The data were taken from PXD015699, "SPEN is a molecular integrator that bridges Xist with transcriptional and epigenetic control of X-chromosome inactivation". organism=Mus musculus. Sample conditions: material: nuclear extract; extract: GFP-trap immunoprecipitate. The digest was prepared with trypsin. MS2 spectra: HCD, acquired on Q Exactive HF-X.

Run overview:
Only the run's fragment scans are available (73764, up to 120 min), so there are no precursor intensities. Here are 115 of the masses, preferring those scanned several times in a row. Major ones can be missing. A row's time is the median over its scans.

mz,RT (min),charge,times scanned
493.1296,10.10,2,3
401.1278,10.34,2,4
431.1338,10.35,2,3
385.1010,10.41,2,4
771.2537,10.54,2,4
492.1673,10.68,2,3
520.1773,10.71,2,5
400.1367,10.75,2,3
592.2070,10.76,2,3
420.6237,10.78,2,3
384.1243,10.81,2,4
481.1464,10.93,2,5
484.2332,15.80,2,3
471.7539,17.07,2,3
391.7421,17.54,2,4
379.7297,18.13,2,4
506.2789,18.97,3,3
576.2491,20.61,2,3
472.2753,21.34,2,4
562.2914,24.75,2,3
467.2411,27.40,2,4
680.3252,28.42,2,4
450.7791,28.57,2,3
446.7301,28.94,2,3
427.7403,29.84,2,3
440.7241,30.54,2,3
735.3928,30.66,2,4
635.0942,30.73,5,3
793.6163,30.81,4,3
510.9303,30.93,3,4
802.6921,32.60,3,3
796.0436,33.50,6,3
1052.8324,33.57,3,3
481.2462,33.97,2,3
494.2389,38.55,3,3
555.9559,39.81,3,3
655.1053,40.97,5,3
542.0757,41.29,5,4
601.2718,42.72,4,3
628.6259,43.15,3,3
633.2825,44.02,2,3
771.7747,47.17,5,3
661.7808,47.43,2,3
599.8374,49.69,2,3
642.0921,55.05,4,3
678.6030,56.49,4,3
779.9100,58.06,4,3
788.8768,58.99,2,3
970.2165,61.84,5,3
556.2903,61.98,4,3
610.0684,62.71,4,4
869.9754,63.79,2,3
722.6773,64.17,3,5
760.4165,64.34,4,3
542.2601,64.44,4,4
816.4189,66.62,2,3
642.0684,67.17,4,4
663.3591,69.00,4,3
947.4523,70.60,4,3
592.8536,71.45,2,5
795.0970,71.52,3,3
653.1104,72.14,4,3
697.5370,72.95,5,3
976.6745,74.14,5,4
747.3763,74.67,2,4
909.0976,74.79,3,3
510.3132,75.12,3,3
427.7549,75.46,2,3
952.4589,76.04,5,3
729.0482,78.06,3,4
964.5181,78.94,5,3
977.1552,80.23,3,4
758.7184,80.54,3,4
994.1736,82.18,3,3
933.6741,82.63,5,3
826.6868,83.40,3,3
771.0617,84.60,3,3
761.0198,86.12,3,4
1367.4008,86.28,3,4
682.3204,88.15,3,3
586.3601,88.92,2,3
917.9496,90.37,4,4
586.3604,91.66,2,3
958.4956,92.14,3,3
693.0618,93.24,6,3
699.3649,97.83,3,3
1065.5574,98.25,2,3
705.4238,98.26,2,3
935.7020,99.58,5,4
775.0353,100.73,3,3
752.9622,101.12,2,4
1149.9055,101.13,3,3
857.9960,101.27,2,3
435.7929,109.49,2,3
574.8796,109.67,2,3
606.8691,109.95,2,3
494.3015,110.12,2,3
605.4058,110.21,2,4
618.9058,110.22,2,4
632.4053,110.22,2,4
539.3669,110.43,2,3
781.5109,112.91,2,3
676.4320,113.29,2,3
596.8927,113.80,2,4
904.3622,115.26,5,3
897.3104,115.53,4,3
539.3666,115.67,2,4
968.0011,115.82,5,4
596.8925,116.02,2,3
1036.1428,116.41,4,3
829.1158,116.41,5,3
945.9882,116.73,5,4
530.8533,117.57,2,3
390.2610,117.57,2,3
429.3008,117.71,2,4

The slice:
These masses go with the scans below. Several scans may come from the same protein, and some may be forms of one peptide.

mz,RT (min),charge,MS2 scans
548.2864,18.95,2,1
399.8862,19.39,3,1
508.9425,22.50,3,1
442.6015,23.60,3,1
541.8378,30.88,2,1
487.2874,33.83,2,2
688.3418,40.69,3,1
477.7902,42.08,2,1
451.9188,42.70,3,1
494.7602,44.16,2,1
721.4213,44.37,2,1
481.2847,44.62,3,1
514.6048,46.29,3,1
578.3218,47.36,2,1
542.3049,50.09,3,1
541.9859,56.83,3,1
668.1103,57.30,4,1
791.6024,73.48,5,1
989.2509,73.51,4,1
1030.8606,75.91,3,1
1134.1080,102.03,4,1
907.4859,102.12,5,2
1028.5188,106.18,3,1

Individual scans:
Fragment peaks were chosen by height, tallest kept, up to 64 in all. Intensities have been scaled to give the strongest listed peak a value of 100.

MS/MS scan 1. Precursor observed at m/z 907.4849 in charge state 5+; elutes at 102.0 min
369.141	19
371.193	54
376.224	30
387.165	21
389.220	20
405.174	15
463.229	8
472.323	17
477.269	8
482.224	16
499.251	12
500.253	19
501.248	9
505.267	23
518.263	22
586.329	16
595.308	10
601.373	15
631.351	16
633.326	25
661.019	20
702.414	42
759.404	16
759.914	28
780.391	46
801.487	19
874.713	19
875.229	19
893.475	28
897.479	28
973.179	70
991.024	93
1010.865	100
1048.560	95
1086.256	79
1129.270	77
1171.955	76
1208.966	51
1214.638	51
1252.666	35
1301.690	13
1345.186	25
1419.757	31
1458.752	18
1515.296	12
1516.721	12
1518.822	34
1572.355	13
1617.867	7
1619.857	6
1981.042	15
Top candidate: YVLEQFLQQELLINITEHELVPEHVVMTKEEVTELLAR
Est. probability: 90%
Source protein: DNA-directed RNA polymerases I, II, and III subunit RPABC1 (Polr2e, Q80UW8)
Ions assigned:
- y4, 472.323
- y5, 601.373
- y6, 702.414
- y7, 801.487
- y12, 1419.757
- y13, 1518.822
- y13 2+, 759.914
- y17, 1981.042
- y17 2+, 991.024
- y17 3+, 661.019
- y23 2+, 1345.186
- y26 2+, 1515.296
- b3, 376.224
- b4, 505.267
- b5, 633.326
- b6, 780.391
- b7, 893.475
- b13, 1617.867
- b24 2+, 1458.752
- y28-NH3 2+, 1619.857
- a4, 477.269
- internal-LEQ, 371.193
- internal-EQF-H2O, 387.165
- internal-QFL, 389.220
- internal-EQF, 405.174
- internal-VPEH, 463.229
- internal-LQQE, 499.251
- internal-LEQF, 518.263

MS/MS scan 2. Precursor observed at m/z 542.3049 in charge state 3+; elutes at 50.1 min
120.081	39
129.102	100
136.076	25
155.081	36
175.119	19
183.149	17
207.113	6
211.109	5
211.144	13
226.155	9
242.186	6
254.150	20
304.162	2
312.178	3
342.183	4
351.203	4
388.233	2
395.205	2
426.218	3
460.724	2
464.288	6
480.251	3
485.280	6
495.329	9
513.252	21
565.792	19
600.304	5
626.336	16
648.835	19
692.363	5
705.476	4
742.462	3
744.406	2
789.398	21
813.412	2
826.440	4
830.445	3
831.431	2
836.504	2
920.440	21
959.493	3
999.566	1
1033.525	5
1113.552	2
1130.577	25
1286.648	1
Top candidate: KIPGVPIMYLSNHR
Est. probability: 99%
Source protein: rRNA-processing protein FCF1 homolog (Fcf1, Q9CTH6)
Ions assigned:
- y1, 175.119
- y2, 312.178
- y3, 426.218
- y4, 513.252
- y5, 626.336
- y6, 789.398
- y6 2+, 395.205
- y7, 920.440
- y7 2+, 460.724
- y8, 1033.525
- y9, 1130.577
- y9 2+, 565.792
- y12 2+, 692.363
- b2, 242.186
- b5, 495.329
- b8, 836.504
- b9, 999.566
- y9-NH3, 1113.552
- internal-PG, 155.081
- internal-IP-CO, 183.149
- internal-IP, 211.144
- internal-PGV, 254.150
- internal-PIM, 342.183
- internal-PGVP, 351.203
- internal-PGVPI, 464.288
- immonium Y, 136.076

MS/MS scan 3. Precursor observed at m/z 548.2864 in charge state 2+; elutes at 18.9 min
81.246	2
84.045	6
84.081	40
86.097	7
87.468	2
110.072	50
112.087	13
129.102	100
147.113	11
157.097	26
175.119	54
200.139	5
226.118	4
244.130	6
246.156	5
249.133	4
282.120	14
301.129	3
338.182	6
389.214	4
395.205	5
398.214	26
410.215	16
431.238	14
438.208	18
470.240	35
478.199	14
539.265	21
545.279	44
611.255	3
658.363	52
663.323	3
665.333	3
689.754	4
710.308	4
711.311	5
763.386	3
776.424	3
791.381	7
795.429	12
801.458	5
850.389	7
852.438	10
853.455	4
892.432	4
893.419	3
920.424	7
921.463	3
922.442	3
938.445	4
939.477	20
Top candidate: GVSGHLNGQAR
Est. probability: 99%
Source protein: Nuclear receptor-interacting protein 1 (Nrip1, Q8CBD1)
Ions assigned:
- y1, 175.119
- y2, 246.156
- y4, 431.238
- y5, 545.279
- y6, 658.363
- y7, 795.429
- y7 2+, 398.214
- y8, 852.438
- y9, 939.477
- y9 2+, 470.240
- b2, 157.097
- b3, 244.130
- b5, 438.208
- b7, 665.333
- b10, 921.463
- y9-NH3, 922.442
- b3-H2O, 226.118
- a2, 129.102
- a5, 410.215
- internal-SGH, 282.120
- internal-SGHL, 395.205
- immonium Q-NH3, 84.045
- immonium L/I, 86.097
- immonium H, 110.072
- immonium R-NH3, 112.087

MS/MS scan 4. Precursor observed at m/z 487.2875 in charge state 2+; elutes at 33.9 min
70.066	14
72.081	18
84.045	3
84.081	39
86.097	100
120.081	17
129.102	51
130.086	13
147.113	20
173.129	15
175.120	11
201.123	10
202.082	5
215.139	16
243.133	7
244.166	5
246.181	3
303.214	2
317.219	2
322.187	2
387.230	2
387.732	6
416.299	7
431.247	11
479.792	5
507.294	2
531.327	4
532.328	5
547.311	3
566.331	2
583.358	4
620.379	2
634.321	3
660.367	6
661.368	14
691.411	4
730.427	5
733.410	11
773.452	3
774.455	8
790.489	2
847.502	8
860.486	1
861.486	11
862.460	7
Top candidate: LSIEDKIR
Est. probability: 99%
Source protein: C-1-tetrahydrofolate synthase, cytoplasmic (Mthfd1, Q922D8)
Ions assigned:
- y1, 175.120
- y3, 416.299
- y4, 531.327
- y5, 660.367
- y6, 773.452
- y6 2+, 387.230
- y7, 860.486
- b2, 201.123
- a2, 173.129
- immonium E-H2O, 84.045
- immonium K-NH3, 84.081
- immonium L/I, 86.097

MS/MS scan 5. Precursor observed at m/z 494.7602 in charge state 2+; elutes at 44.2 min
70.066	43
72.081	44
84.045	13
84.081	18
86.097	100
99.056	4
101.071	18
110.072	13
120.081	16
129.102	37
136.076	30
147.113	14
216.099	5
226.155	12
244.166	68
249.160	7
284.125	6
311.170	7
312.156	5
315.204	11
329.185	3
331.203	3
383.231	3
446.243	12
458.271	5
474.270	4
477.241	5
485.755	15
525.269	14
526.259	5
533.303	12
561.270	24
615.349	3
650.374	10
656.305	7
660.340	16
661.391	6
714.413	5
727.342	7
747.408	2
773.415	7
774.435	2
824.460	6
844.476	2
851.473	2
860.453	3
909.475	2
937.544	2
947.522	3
Top candidate: QSLVDMAPK
Est. probability: 99%
Source protein: DNA-directed RNA polymerases I, II, and III subunit RPABC1 (Polr2e, Q80UW8)
Ions assigned:
- y1, 147.113
- y2, 244.166
- y3, 315.204
- y4, 446.243
- y5, 561.270
- y6, 660.340
- y7, 773.415
- y8, 860.453
- b2, 216.099
- b3, 329.185
- y1-H2O, 129.102
- y2-H2O, 226.155
- b3-H2O, 311.170
- b3-NH3, 312.156
- b5-H2O, 525.269
- b6-H2O, 656.305
- b7-H2O, 727.342
- a1, 101.071
- precursor-H2O 2+, 485.755
- immonium P, 70.066
- immonium V, 72.081
- immonium Q-NH3, 84.045
- immonium K-NH3, 84.081
- immonium L/I, 86.097

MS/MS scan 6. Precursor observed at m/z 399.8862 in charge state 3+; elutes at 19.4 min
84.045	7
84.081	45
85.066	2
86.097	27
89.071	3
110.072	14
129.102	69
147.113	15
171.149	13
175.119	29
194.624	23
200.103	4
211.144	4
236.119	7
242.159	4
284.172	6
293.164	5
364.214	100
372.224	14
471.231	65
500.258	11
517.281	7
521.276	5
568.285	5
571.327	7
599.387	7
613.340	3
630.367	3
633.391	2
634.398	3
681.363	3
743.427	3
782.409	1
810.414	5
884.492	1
Top candidate: AQRDPLEGRR
Est. probability: 99%
Source protein: Pleckstrin homology domain-containing family A member 7 (Plekha7, Q3UIL6)
Ions assigned:
- y1, 175.119
- y3 2+, 194.624
- y4, 517.281
- y5, 630.367
- y6 2+, 364.214
- b2, 200.103
- b4, 471.231
- b4 2+, 236.119
- b5, 568.285
- b6, 681.363
- b7, 810.414
- y4-NH3, 500.258
- y5-NH3, 613.340
- internal-PL, 211.144
- immonium E-H2O, 84.045
- immonium L/I, 86.097

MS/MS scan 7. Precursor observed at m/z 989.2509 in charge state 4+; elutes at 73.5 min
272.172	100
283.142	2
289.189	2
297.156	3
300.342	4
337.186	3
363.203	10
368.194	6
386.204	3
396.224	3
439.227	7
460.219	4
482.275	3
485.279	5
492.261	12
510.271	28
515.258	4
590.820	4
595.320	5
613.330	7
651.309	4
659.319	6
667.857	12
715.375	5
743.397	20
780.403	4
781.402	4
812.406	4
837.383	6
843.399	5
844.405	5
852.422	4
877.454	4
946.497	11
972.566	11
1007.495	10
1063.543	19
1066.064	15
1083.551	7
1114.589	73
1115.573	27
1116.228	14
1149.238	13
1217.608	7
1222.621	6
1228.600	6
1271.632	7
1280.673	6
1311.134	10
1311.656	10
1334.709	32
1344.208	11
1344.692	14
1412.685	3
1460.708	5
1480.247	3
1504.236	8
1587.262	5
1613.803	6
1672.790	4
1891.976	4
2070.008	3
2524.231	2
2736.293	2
Top candidate: FSKFPAAQAPDPNEIPKIETDHWPGPPSLAAVGTDPR
Est. probability: 90%
Source protein: Actin-binding LIM protein 1 (Ablim1, Q8K4G5)
Ions assigned:
- y2, 272.172
- y7, 715.375
- y12 2+, 590.820
- y14, 1334.709
- y14 2+, 667.857
- b3, 363.203
- b4, 510.271
- b8, 877.454
- b8 2+, 439.227
- b15, 1613.803
- b22 2+, 1217.608
- b4-H2O, 492.261
- a4, 482.275
- internal-QAP, 297.156
- internal-PAAQ, 368.194

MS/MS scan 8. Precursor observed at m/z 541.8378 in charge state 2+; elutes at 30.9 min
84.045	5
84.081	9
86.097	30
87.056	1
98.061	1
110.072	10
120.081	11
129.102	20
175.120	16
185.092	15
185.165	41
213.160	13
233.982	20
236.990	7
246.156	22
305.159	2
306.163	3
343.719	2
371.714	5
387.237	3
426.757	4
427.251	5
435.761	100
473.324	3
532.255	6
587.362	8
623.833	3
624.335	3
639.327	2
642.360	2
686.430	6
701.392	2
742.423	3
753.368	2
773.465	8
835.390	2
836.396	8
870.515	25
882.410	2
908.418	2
Top candidate: LVPSVNGIRK
Est. probability: 99%
Source protein: C-1-tetrahydrofolate synthase, cytoplasmic (Mthfd1, Q922D8)
Ions assigned:
- y4, 473.324
- y5, 587.362
- y6, 686.430
- y6 2+, 343.719
- y7, 773.465
- y7 2+, 387.237
- y8, 870.515
- y8 2+, 435.761
- b2, 213.160
- y1-H2O, 129.102
- y8-H2O 2+, 426.757
- y8-NH3 2+, 427.251
- a2, 185.165
- internal-PS, 185.092
- immonium K-NH3, 84.081
- immonium L/I, 86.097
- immonium N, 87.056

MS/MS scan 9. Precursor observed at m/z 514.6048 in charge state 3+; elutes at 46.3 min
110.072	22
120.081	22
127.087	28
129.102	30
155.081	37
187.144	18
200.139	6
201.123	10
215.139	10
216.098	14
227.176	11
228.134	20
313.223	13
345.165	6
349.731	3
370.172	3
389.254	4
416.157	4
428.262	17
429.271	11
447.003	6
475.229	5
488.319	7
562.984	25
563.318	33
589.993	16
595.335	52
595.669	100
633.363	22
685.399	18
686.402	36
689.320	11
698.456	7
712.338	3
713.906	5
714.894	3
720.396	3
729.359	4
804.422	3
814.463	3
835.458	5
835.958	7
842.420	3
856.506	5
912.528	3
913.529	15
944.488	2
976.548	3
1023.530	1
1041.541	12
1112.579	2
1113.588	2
Top candidate: LTNTAPSHLMDLTK
Est. probability: 90%
Source protein: Nuclear receptor-interacting protein 1 (Nrip1, Q8CBD1)
Ions assigned:
- y6, 720.396
- y8, 944.488
- y9, 1041.541
- y10, 1112.579
- b2, 215.139
- y1-H2O, 129.102
- y9-H2O, 1023.530
- a2, 187.144
- immonium H, 110.072
- y10 isotope, 1113.588
Apparently also in the isolation window: LSLLHYDPIVNKK/3 at m/z 513.97, with b2 201.123, y3 389.254, y4 488.319, y6 698.456, y8 976.548

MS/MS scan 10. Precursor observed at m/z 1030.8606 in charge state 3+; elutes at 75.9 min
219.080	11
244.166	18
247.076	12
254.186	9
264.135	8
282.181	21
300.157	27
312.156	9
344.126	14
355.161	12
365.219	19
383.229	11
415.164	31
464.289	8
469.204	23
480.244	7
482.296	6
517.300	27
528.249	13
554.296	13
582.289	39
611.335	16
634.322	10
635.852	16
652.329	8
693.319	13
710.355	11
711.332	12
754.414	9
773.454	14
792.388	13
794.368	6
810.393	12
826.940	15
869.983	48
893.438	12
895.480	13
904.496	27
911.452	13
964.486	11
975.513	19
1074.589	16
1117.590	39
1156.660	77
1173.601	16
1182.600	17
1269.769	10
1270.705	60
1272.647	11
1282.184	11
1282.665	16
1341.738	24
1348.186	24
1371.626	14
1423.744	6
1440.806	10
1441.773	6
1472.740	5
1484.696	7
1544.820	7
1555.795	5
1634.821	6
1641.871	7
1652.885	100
Top candidate: DMPAITVEPEQNIPDVAPVVSDQKPSVSK
Est. probability: 99%
Source protein: NK-tumor recognition protein (Nktr, P30415)
Ions assigned:
- y5, 517.300
- y7, 773.454
- y9, 975.513
- y10, 1074.589
- y12, 1270.705
- y12 2+, 635.852
- y13, 1341.738
- y14, 1440.806
- y16, 1652.885
- y16 2+, 826.940
- y21 2+, 1117.590
- y24 2+, 1282.184
- b2, 247.076
- b3, 344.126
- b4, 415.164
- b5, 528.249
- b28 2+, 1472.740
- y22-NH3 2+, 1173.601
- b7-H2O, 710.355
- a2, 219.080
- internal-PAI, 282.181
- internal-PDV, 312.156
- internal-PEQ, 355.161
- internal-PAIT, 383.229
- internal-PEQN, 469.204
- internal-PDVAP, 480.244
- internal-PAITV, 482.296
- internal-PEQNI, 582.289

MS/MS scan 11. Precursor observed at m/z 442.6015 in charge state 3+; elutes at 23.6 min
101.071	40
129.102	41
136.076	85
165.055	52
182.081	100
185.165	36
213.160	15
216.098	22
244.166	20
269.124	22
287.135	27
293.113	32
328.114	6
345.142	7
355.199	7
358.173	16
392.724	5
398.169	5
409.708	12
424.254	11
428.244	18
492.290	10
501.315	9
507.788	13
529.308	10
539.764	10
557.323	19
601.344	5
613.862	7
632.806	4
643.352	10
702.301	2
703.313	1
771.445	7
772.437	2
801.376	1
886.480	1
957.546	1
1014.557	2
Top candidate: VLVGSVKNPERK
Est. probability: 99%
Source protein: Pleckstrin homology domain-containing family A member 7 (Plekha7, Q3UIL6)
Ions assigned:
- y4, 529.308
- y5, 643.352
- y6, 771.445
- y8, 957.546
- y9, 1014.557
- y9 2+, 507.788
- y10 2+, 557.323
- y11 2+, 613.862
- b2, 213.160
- y1-H2O, 129.102
- a2, 185.165

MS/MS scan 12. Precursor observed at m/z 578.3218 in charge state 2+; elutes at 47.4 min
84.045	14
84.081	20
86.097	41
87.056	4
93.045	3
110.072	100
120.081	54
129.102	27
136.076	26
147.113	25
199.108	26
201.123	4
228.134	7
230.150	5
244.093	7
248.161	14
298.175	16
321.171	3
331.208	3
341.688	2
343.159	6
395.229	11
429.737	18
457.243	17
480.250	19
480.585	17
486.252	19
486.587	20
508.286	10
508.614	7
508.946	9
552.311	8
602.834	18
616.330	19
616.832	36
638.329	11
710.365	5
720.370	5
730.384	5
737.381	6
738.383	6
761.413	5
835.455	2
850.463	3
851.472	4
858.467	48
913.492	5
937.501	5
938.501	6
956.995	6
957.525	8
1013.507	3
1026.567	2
Top candidate: TPVPSDIAISR
Est. probability: 90%
Source protein: C-1-tetrahydrofolate synthase, cytoplasmic (Mthfd1, Q922D8)
Ions assigned:
- y7, 761.413
- y8, 858.467
- y8 2+, 429.737
- y9, 957.525
- b2, 199.108
- b3, 298.175
- b4, 395.229
- b7, 710.365
- immonium L/I, 86.097

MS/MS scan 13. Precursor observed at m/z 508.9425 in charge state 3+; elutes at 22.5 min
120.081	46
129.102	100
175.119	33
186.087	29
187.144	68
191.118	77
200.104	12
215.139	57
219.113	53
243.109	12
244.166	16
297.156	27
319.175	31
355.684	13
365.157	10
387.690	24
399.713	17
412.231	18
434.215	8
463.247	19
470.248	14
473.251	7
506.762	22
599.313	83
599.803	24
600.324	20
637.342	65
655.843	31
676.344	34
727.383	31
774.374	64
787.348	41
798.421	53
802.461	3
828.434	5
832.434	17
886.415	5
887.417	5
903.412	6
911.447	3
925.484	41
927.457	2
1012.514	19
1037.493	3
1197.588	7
Top candidate: ITIGQSPTEKGHTR
Est. probability: 99%
Source protein: C-1-tetrahydrofolate synthase, cytoplasmic (Mthfd1, Q922D8)
Ions assigned:
- y1, 175.119
- y4, 470.248
- y6, 727.383
- y7, 828.434
- y8, 925.484
- y8 2+, 463.247
- y9, 1012.514
- y9 2+, 506.762
- y11, 1197.588
- y12 2+, 655.843
- b2, 215.139
- y6-NH3 2+, 355.684
- a2, 187.144
- internal-GQ, 186.087

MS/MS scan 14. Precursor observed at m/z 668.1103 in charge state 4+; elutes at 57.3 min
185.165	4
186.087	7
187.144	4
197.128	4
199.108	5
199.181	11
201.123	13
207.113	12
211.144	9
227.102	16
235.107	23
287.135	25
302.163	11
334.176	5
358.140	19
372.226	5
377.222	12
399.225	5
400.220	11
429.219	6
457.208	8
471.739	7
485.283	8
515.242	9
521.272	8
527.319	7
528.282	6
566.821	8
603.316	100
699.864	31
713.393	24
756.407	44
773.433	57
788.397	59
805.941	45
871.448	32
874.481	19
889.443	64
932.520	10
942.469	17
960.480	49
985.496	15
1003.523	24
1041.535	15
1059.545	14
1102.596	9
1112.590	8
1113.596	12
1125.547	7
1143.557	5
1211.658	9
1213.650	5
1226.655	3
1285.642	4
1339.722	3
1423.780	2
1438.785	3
Top candidate: TANLDKEVNKGDILVVATGQPEMVK
Est. probability: 99%
Source protein: C-1-tetrahydrofolate synthase, cytoplasmic (Mthfd1, Q922D8)
Ions assigned:
- y3, 377.222
- y5, 603.316
- y5 2+, 302.163
- y7, 788.397
- y8, 889.443
- y9, 960.480
- y10, 1059.545
- b3, 287.135
- b4, 400.220
- b5, 515.242
- b8, 871.448
- b9, 985.496
- b10, 1113.596
- b12, 1285.642
- b12 3+, 429.219
- b13 2+, 699.864
- b14 2+, 756.407
- b15 2+, 805.941
- y9-H2O, 942.469
- y9-H2O 2+, 471.739
- y10-H2O, 1041.535
- y10-H2O 2+, 521.272
- b18-H2O 2+, 932.520
- a4, 372.226
- internal-AN, 186.087
- internal-PE-CO, 199.108
- internal-PE, 227.102
- internal-GDIL, 399.225
- internal-PEMV, 457.208

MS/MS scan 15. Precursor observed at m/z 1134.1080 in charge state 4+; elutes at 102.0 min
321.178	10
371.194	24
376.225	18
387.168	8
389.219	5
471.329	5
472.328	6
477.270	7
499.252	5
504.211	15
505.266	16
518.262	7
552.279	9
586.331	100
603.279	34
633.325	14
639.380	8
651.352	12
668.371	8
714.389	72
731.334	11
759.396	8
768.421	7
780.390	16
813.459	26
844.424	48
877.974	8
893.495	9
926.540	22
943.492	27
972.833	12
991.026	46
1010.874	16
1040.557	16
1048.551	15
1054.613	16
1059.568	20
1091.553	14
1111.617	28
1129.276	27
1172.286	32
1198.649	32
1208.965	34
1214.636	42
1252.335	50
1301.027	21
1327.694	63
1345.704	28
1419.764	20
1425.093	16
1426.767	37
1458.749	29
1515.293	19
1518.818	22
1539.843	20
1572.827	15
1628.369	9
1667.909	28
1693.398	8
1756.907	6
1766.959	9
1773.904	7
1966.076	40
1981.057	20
The same neutral mass as scan 1, at another charge and at about the same time. Shared peaks include scan 1's b6, b24 2+, y4, y12, y13, y17, y17 2+ and y26 2+.
Top candidate: YVLEQFLQQELLINITEHELVPEHVVMTKEEVTELLAR
Est. probability: 90%
Source protein: DNA-directed RNA polymerases I, II, and III subunit RPABC1 (Polr2e, Q80UW8)
Ions assigned:
- y4, 472.328
- y9, 1059.568
- y12, 1419.764
- y13, 1518.818
- y15 2+, 877.974
- y17, 1981.057
- y17 2+, 991.026
- y18 2+, 1040.557
- y26 2+, 1515.293
- y28 2+, 1628.369
- y30 2+, 1756.907
- y33 3+, 1301.027
- b3, 376.225
- b4, 505.266
- b5, 633.325
- b6, 780.390
- b24 2+, 1458.749
- b24 3+, 972.833
- a4, 477.270
- internal-LEQ, 371.194
- internal-QFL, 389.219
- internal-LQQE, 499.252
- internal-LEQF, 518.262

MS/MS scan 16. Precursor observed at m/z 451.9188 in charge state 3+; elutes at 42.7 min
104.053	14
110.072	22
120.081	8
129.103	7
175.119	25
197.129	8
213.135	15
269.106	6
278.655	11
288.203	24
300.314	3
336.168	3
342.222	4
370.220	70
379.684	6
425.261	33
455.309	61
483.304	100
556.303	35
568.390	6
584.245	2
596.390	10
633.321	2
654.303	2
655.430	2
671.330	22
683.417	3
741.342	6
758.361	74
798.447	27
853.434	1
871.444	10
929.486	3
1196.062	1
Top candidate: RVNILSDMHLR
Est. probability: 99%
Source protein: RNA-binding protein FXR1 (Fxr1, Q61584)
Ions assigned:
- y1, 175.119
- y2, 288.203
- y3, 425.261
- y3 2+, 213.135
- y4, 556.303
- y4 2+, 278.655
- y5, 671.330
- y5 2+, 336.168
- y6, 758.361
- y6 2+, 379.684
- y7, 871.444
- b3, 370.220
- b4, 483.304
- b5, 596.390
- b6, 683.417
- b7, 798.447
- b8, 929.486
- y5-NH3, 654.303
- y7-H2O, 853.434
- b2-NH3 2+, 120.081
- a3, 342.222
- a4, 455.309
- a5, 568.390
- internal-MH, 269.106
- immonium M, 104.053
- immonium H, 110.072

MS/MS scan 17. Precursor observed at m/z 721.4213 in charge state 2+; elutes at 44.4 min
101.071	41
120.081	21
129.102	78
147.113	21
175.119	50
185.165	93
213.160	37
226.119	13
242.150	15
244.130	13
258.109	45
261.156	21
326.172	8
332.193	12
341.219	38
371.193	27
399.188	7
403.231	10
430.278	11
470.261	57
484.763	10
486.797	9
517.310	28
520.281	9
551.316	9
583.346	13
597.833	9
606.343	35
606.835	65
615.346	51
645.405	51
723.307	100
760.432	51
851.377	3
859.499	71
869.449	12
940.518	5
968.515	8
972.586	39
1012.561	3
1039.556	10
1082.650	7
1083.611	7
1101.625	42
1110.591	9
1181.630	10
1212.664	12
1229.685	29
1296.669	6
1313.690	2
Top candidate: VIQEIVDKSGVVR
Est. probability: 99%
Source protein: RNA-binding protein FXR1 (Fxr1, Q61584)
Ions assigned:
- y1, 175.119
- y4, 430.278
- y5, 517.310
- y6, 645.405
- y7, 760.432
- y8, 859.499
- y9, 972.586
- y9 2+, 486.797
- y10, 1101.625
- y10 2+, 551.316
- y11, 1229.685
- y11 2+, 615.346
- b2, 213.160
- b3, 341.219
- b4, 470.261
- b5, 583.346
- b9, 1012.561
- y10-H2O, 1083.611
- y11-NH3, 1212.664
- y11-H2O 2+, 606.343
- y11-NH3 2+, 606.835
- a2, 185.165
- internal-IQ, 242.150
- internal-DK, 244.130
- internal-QE, 258.109
- internal-IQE, 371.193
- immonium Q, 101.071
Apparently also in the isolation window: DLDRIAGQVAAANK/2 at m/z 721.39, with y1 147.113, y2 261.156, y3 332.193, y4 403.231, b8 869.449, b9 968.515, b10 1039.556, b11 1110.591, b12 1181.630

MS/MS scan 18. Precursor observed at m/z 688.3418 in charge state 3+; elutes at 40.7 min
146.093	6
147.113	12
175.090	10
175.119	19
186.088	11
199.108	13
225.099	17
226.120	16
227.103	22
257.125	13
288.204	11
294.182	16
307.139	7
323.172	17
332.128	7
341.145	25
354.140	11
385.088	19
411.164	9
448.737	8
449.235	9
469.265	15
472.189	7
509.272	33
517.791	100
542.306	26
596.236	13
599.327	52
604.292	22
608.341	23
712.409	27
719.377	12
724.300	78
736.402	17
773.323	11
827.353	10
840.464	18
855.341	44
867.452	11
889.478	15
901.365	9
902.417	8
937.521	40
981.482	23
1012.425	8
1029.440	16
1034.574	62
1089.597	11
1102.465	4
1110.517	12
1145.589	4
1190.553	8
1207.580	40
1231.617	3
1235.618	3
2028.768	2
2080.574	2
Top candidate: MAEGGQAQQQPPQLGPGAAAR
Est. probability: 90%
Source protein: RNA binding protein fox-1 homolog 2 (Rbfox2, Q8BP71)
Ions assigned:
- y1, 175.119
- y6, 542.306
- y7, 599.327
- y8, 712.409
- y9, 840.464
- y10, 937.521
- y10 2+, 469.265
- y11, 1034.574
- y11 2+, 517.791
- b3, 332.128
- b8, 773.323
- b10, 1029.440
- y11-NH3 2+, 509.272
- a2, 175.090
- internal-GQ, 186.088
- internal-QP, 226.120
- internal-QQ, 257.125
- internal-QPP, 323.172

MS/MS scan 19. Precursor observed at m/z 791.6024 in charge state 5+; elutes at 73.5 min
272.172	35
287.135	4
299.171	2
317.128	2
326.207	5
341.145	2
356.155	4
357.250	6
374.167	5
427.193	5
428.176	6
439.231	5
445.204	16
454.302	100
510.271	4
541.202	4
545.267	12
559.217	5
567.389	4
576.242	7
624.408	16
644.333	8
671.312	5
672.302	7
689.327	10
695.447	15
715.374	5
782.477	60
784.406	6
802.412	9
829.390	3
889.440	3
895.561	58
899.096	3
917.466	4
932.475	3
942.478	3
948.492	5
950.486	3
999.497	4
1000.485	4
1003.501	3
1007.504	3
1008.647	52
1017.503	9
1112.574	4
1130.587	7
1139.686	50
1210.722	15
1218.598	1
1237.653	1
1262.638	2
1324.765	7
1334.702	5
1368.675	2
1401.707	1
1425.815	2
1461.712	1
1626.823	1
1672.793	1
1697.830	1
Same neutral mass as scan 7, in a different charge state and at about the same time. The peaks in common include that scan's b4, b8 2+, y2, y7 and y14.
Top candidate: FSKFPAAQAPDPNEIPKIETDHWPGPPSLAAVGTDPR
Est. probability: 90%
Source protein: Actin-binding LIM protein 1 (Ablim1, Q8K4G5)
Ions assigned:
- y2, 272.172
- y5, 545.267
- y6, 644.333
- y7, 715.374
- y13, 1237.653
- y14, 1334.702
- b4, 510.271
- b8 2+, 439.231
- b9, 948.492
Apparently also in the isolation window: ASTNAMLISAGLPPLK/2 at m/z 792.44, with y3 357.250, b4 374.167, b5 445.204, y4 454.302, y5 567.389, b6 576.242, y6 624.408, b7 689.327, y7 695.447, y8 782.477, b8 802.412, b9 889.440, y9 895.561, y10 1008.647, b11 1017.503, b12 1130.587, y11 1139.686, y12 1210.722, y13 1324.765, y14 1425.815

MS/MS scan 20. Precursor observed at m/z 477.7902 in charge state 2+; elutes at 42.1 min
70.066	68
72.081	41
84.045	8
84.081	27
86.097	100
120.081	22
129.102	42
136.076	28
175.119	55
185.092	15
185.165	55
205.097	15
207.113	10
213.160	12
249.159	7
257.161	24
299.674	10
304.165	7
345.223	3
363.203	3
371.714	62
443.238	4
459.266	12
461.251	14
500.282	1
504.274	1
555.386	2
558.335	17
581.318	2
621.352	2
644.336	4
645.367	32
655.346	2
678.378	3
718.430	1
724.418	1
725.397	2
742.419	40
Against scan 8, this peptide measures about 128.10 Da lighter. Shared peaks include that scan's b2. Shifted by that mass: scan 8's y4 to 345.223 (y3 here), y5 to 459.266 (y4 here), y6 to 558.335 (y5 here), y7 to 645.367 (y6 here), y8 to 742.419 (y7 here).
Top candidate: LVPSVNGIR
Est. probability: 99%
Source protein: C-1-tetrahydrofolate synthase, cytoplasmic (Mthfd1, Q922D8)
Ions assigned:
- y1, 175.119
- y3, 345.223
- y4, 459.266
- y5, 558.335
- y6, 645.367
- y7, 742.419
- y7 2+, 371.714
- b2, 213.160
- y7-NH3, 725.397
- y7-NH3 2+, 363.203
- a2, 185.165
- internal-PS, 185.092
- immonium P, 70.066
- immonium V, 72.081
- immonium L/I, 86.097

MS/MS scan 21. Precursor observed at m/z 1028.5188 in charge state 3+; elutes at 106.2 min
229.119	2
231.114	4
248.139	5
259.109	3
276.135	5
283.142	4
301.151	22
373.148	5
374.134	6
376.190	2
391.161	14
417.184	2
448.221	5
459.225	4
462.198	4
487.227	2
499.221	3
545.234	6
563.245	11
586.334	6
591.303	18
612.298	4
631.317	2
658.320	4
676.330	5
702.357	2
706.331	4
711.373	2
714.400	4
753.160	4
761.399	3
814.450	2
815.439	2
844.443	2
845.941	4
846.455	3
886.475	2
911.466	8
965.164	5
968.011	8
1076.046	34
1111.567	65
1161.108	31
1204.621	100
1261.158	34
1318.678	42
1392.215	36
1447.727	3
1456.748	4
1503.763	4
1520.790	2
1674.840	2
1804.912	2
Top candidate: TAQFDISVASEIMAVLALTSSLEDMRER
Est. probability: 99%
Source protein: C-1-tetrahydrofolate synthase, cytoplasmic (Mthfd1, Q922D8)
Ions assigned:
- y4, 591.303
- y5, 706.331
- y10 2+, 612.298
- y13, 1520.790
- y15 2+, 845.941
- y16 2+, 911.466
- y17 2+, 968.011
- y19 2+, 1076.046
- y20 2+, 1111.567
- y21 2+, 1161.108
- y22 2+, 1204.621
- y23 2+, 1261.158
- y24 2+, 1318.678
- y25 2+, 1392.215
- b3, 301.151
- b4, 448.221
- b5, 563.245
- b6, 676.330
- y13-NH3, 1503.763
- y16-NH3, 1804.912
- y26-NH3 2+, 1447.727
- b3-H2O, 283.142
- b5-H2O, 545.234
- b6-H2O, 658.320
- internal-DI, 229.119
- internal-QF-CO, 248.139
- internal-QF, 276.135
- internal-FDI, 376.190
- internal-QFD, 391.161
- internal-AQFD, 462.198

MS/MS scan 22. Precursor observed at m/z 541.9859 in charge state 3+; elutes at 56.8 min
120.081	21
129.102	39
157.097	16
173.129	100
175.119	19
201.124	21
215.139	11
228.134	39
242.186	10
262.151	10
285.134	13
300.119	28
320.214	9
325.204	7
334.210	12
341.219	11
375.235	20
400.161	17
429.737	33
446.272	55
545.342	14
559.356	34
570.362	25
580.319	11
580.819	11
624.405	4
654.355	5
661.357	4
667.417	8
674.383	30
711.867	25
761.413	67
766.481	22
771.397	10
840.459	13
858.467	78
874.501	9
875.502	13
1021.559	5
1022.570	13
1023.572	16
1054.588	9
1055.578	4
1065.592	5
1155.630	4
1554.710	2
Against scan 12, this peptide measures about 468.31 Da heavier. Shared peaks include that scan's y7, y8 and y8 2+. Shifted by that mass: that scan's b2 to 667.417 (b6 here), b3 to 766.481 (b7 here).
Top candidate: LNLKTPVPSDIAISR
Est. probability: 99%
Source protein: C-1-tetrahydrofolate synthase, cytoplasmic (Mthfd1, Q922D8)
Ions assigned:
- y1, 175.119
- y2, 262.151
- y3, 375.235
- y4, 446.272
- y5, 559.356
- y6, 674.383
- y7, 761.413
- y8, 858.467
- y8 2+, 429.737
- y10, 1054.588
- y11, 1155.630
- b2, 228.134
- b3, 341.219
- b5, 570.362
- b6, 667.417
- b6 2+, 334.210
- b7, 766.481
- b10, 1065.592
- y8-H2O, 840.459
- b6-H2O 2+, 325.204
- internal-IS-CO, 173.129
- internal-IS, 201.124
- internal-LK, 242.186
- internal-PSD, 300.119

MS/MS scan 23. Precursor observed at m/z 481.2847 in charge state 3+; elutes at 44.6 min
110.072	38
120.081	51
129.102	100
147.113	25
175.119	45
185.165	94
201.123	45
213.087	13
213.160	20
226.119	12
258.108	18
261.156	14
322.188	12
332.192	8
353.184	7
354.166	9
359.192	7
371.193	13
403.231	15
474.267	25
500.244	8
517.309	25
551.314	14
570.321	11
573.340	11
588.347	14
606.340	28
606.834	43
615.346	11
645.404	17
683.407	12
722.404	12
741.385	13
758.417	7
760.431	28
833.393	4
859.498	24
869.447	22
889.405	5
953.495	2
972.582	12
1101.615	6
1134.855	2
Same neutral mass as scan 17, at another charge and at about the same time. Recurring here: that scan's y1, y5, y6, y7, y8, y9, y10 2+ and y11 2+.
Top candidate: VIQEIVDKSGVVR
Est. probability: 99%
Source protein: RNA-binding protein FXR1 (Fxr1, Q61584)
Ions assigned:
- y1, 175.119
- y5, 517.309
- y6, 645.404
- y7, 760.431
- y8, 859.498
- y9, 972.582
- y10 2+, 551.314
- y11 2+, 615.346
- b2, 213.160
- y11-H2O 2+, 606.340
- y11-NH3 2+, 606.834
- a2, 185.165
- internal-QE, 258.108
- internal-IQE-H2O, 353.184
- internal-IQE, 371.193

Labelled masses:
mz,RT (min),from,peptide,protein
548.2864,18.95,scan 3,GVSGHLNGQAR,Nrip1
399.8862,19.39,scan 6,AQRDPLEGRR,Plekha7
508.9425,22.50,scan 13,ITIGQSPTEKGHTR,Mthfd1
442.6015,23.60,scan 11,VLVGSVKNPERK,Plekha7
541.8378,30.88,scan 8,LVPSVNGIRK,Mthfd1
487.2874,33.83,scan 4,LSIEDKIR,Mthfd1
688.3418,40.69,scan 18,MAEGGQAQQQPPQLGPGAAAR,Rbfox2
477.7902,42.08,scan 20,LVPSVNGIR,Mthfd1
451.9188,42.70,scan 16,RVNILSDMHLR,Fxr1
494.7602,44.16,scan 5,QSLVDMAPK,Polr2e
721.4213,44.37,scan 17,VIQEIVDKSGVVR,Fxr1
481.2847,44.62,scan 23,VIQEIVDKSGVVR,Fxr1
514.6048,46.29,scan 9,LTNTAPSHLMDLTK,Nrip1
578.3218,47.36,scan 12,TPVPSDIAISR,Mthfd1
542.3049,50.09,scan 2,KIPGVPIMYLSNHR,Fcf1
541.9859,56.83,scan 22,LNLKTPVPSDIAISR,Mthfd1
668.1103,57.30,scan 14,TANLDKEVNKGDILVVATGQPEMVK,Mthfd1
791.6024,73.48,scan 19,FSKFPAAQAPDPNEIPKIETDHWPGPPSLAAVGTDPR,Ablim1
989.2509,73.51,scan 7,FSKFPAAQAPDPNEIPKIETDHWPGPPSLAAVGTDPR,Ablim1
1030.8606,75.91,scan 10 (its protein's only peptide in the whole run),DMPAITVEPEQNIPDVAPVVSDQKPSVSK,Nktr (rests on one peptide)
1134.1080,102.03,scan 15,YVLEQFLQQELLINITEHELVPEHVVMTKEEVTELLAR,Polr2e
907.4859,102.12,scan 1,YVLEQFLQQELLINITEHELVPEHVVMTKEEVTELLAR,Polr2e
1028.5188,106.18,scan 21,TAQFDISVASEIMAVLALTSSLEDMRER,Mthfd1

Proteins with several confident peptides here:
- Scans 1, 5 and 15: 2 peptides of DNA-directed RNA polymerases I, II, and III subunit RPABC1 (Polr2e, Q80UW8). These scans cover residues 116-162 of its 210 residues.
- Scans 3 and 9: 2 peptides of Nuclear receptor-interacting protein 1 (Nrip1, Q8CBD1). These scans cover residues 321-331 and 592-605 of its 1161 residues.
- Scans 4, 8, 12, 13, 14, 20, 21 and 22: 8 peptides of C-1-tetrahydrofolate synthase, cytoplasmic (Mthfd1, Q922D8). These scans cover residues 199-223, 310-324, 479-488, 544-585 and 820-827 of its 935 residues.
- Scans 6 and 11: 2 peptides of Pleckstrin homology domain-containing family A member 7 (Plekha7, Q3UIL6). These scans cover residues 346-355 and 828-839 of its 1118 residues.
- Scans 16, 17 and 23: 2 peptides of RNA-binding protein FXR1 (Fxr1, Q61584). These scans cover residues 180-190 and 303-315 of its 677 residues.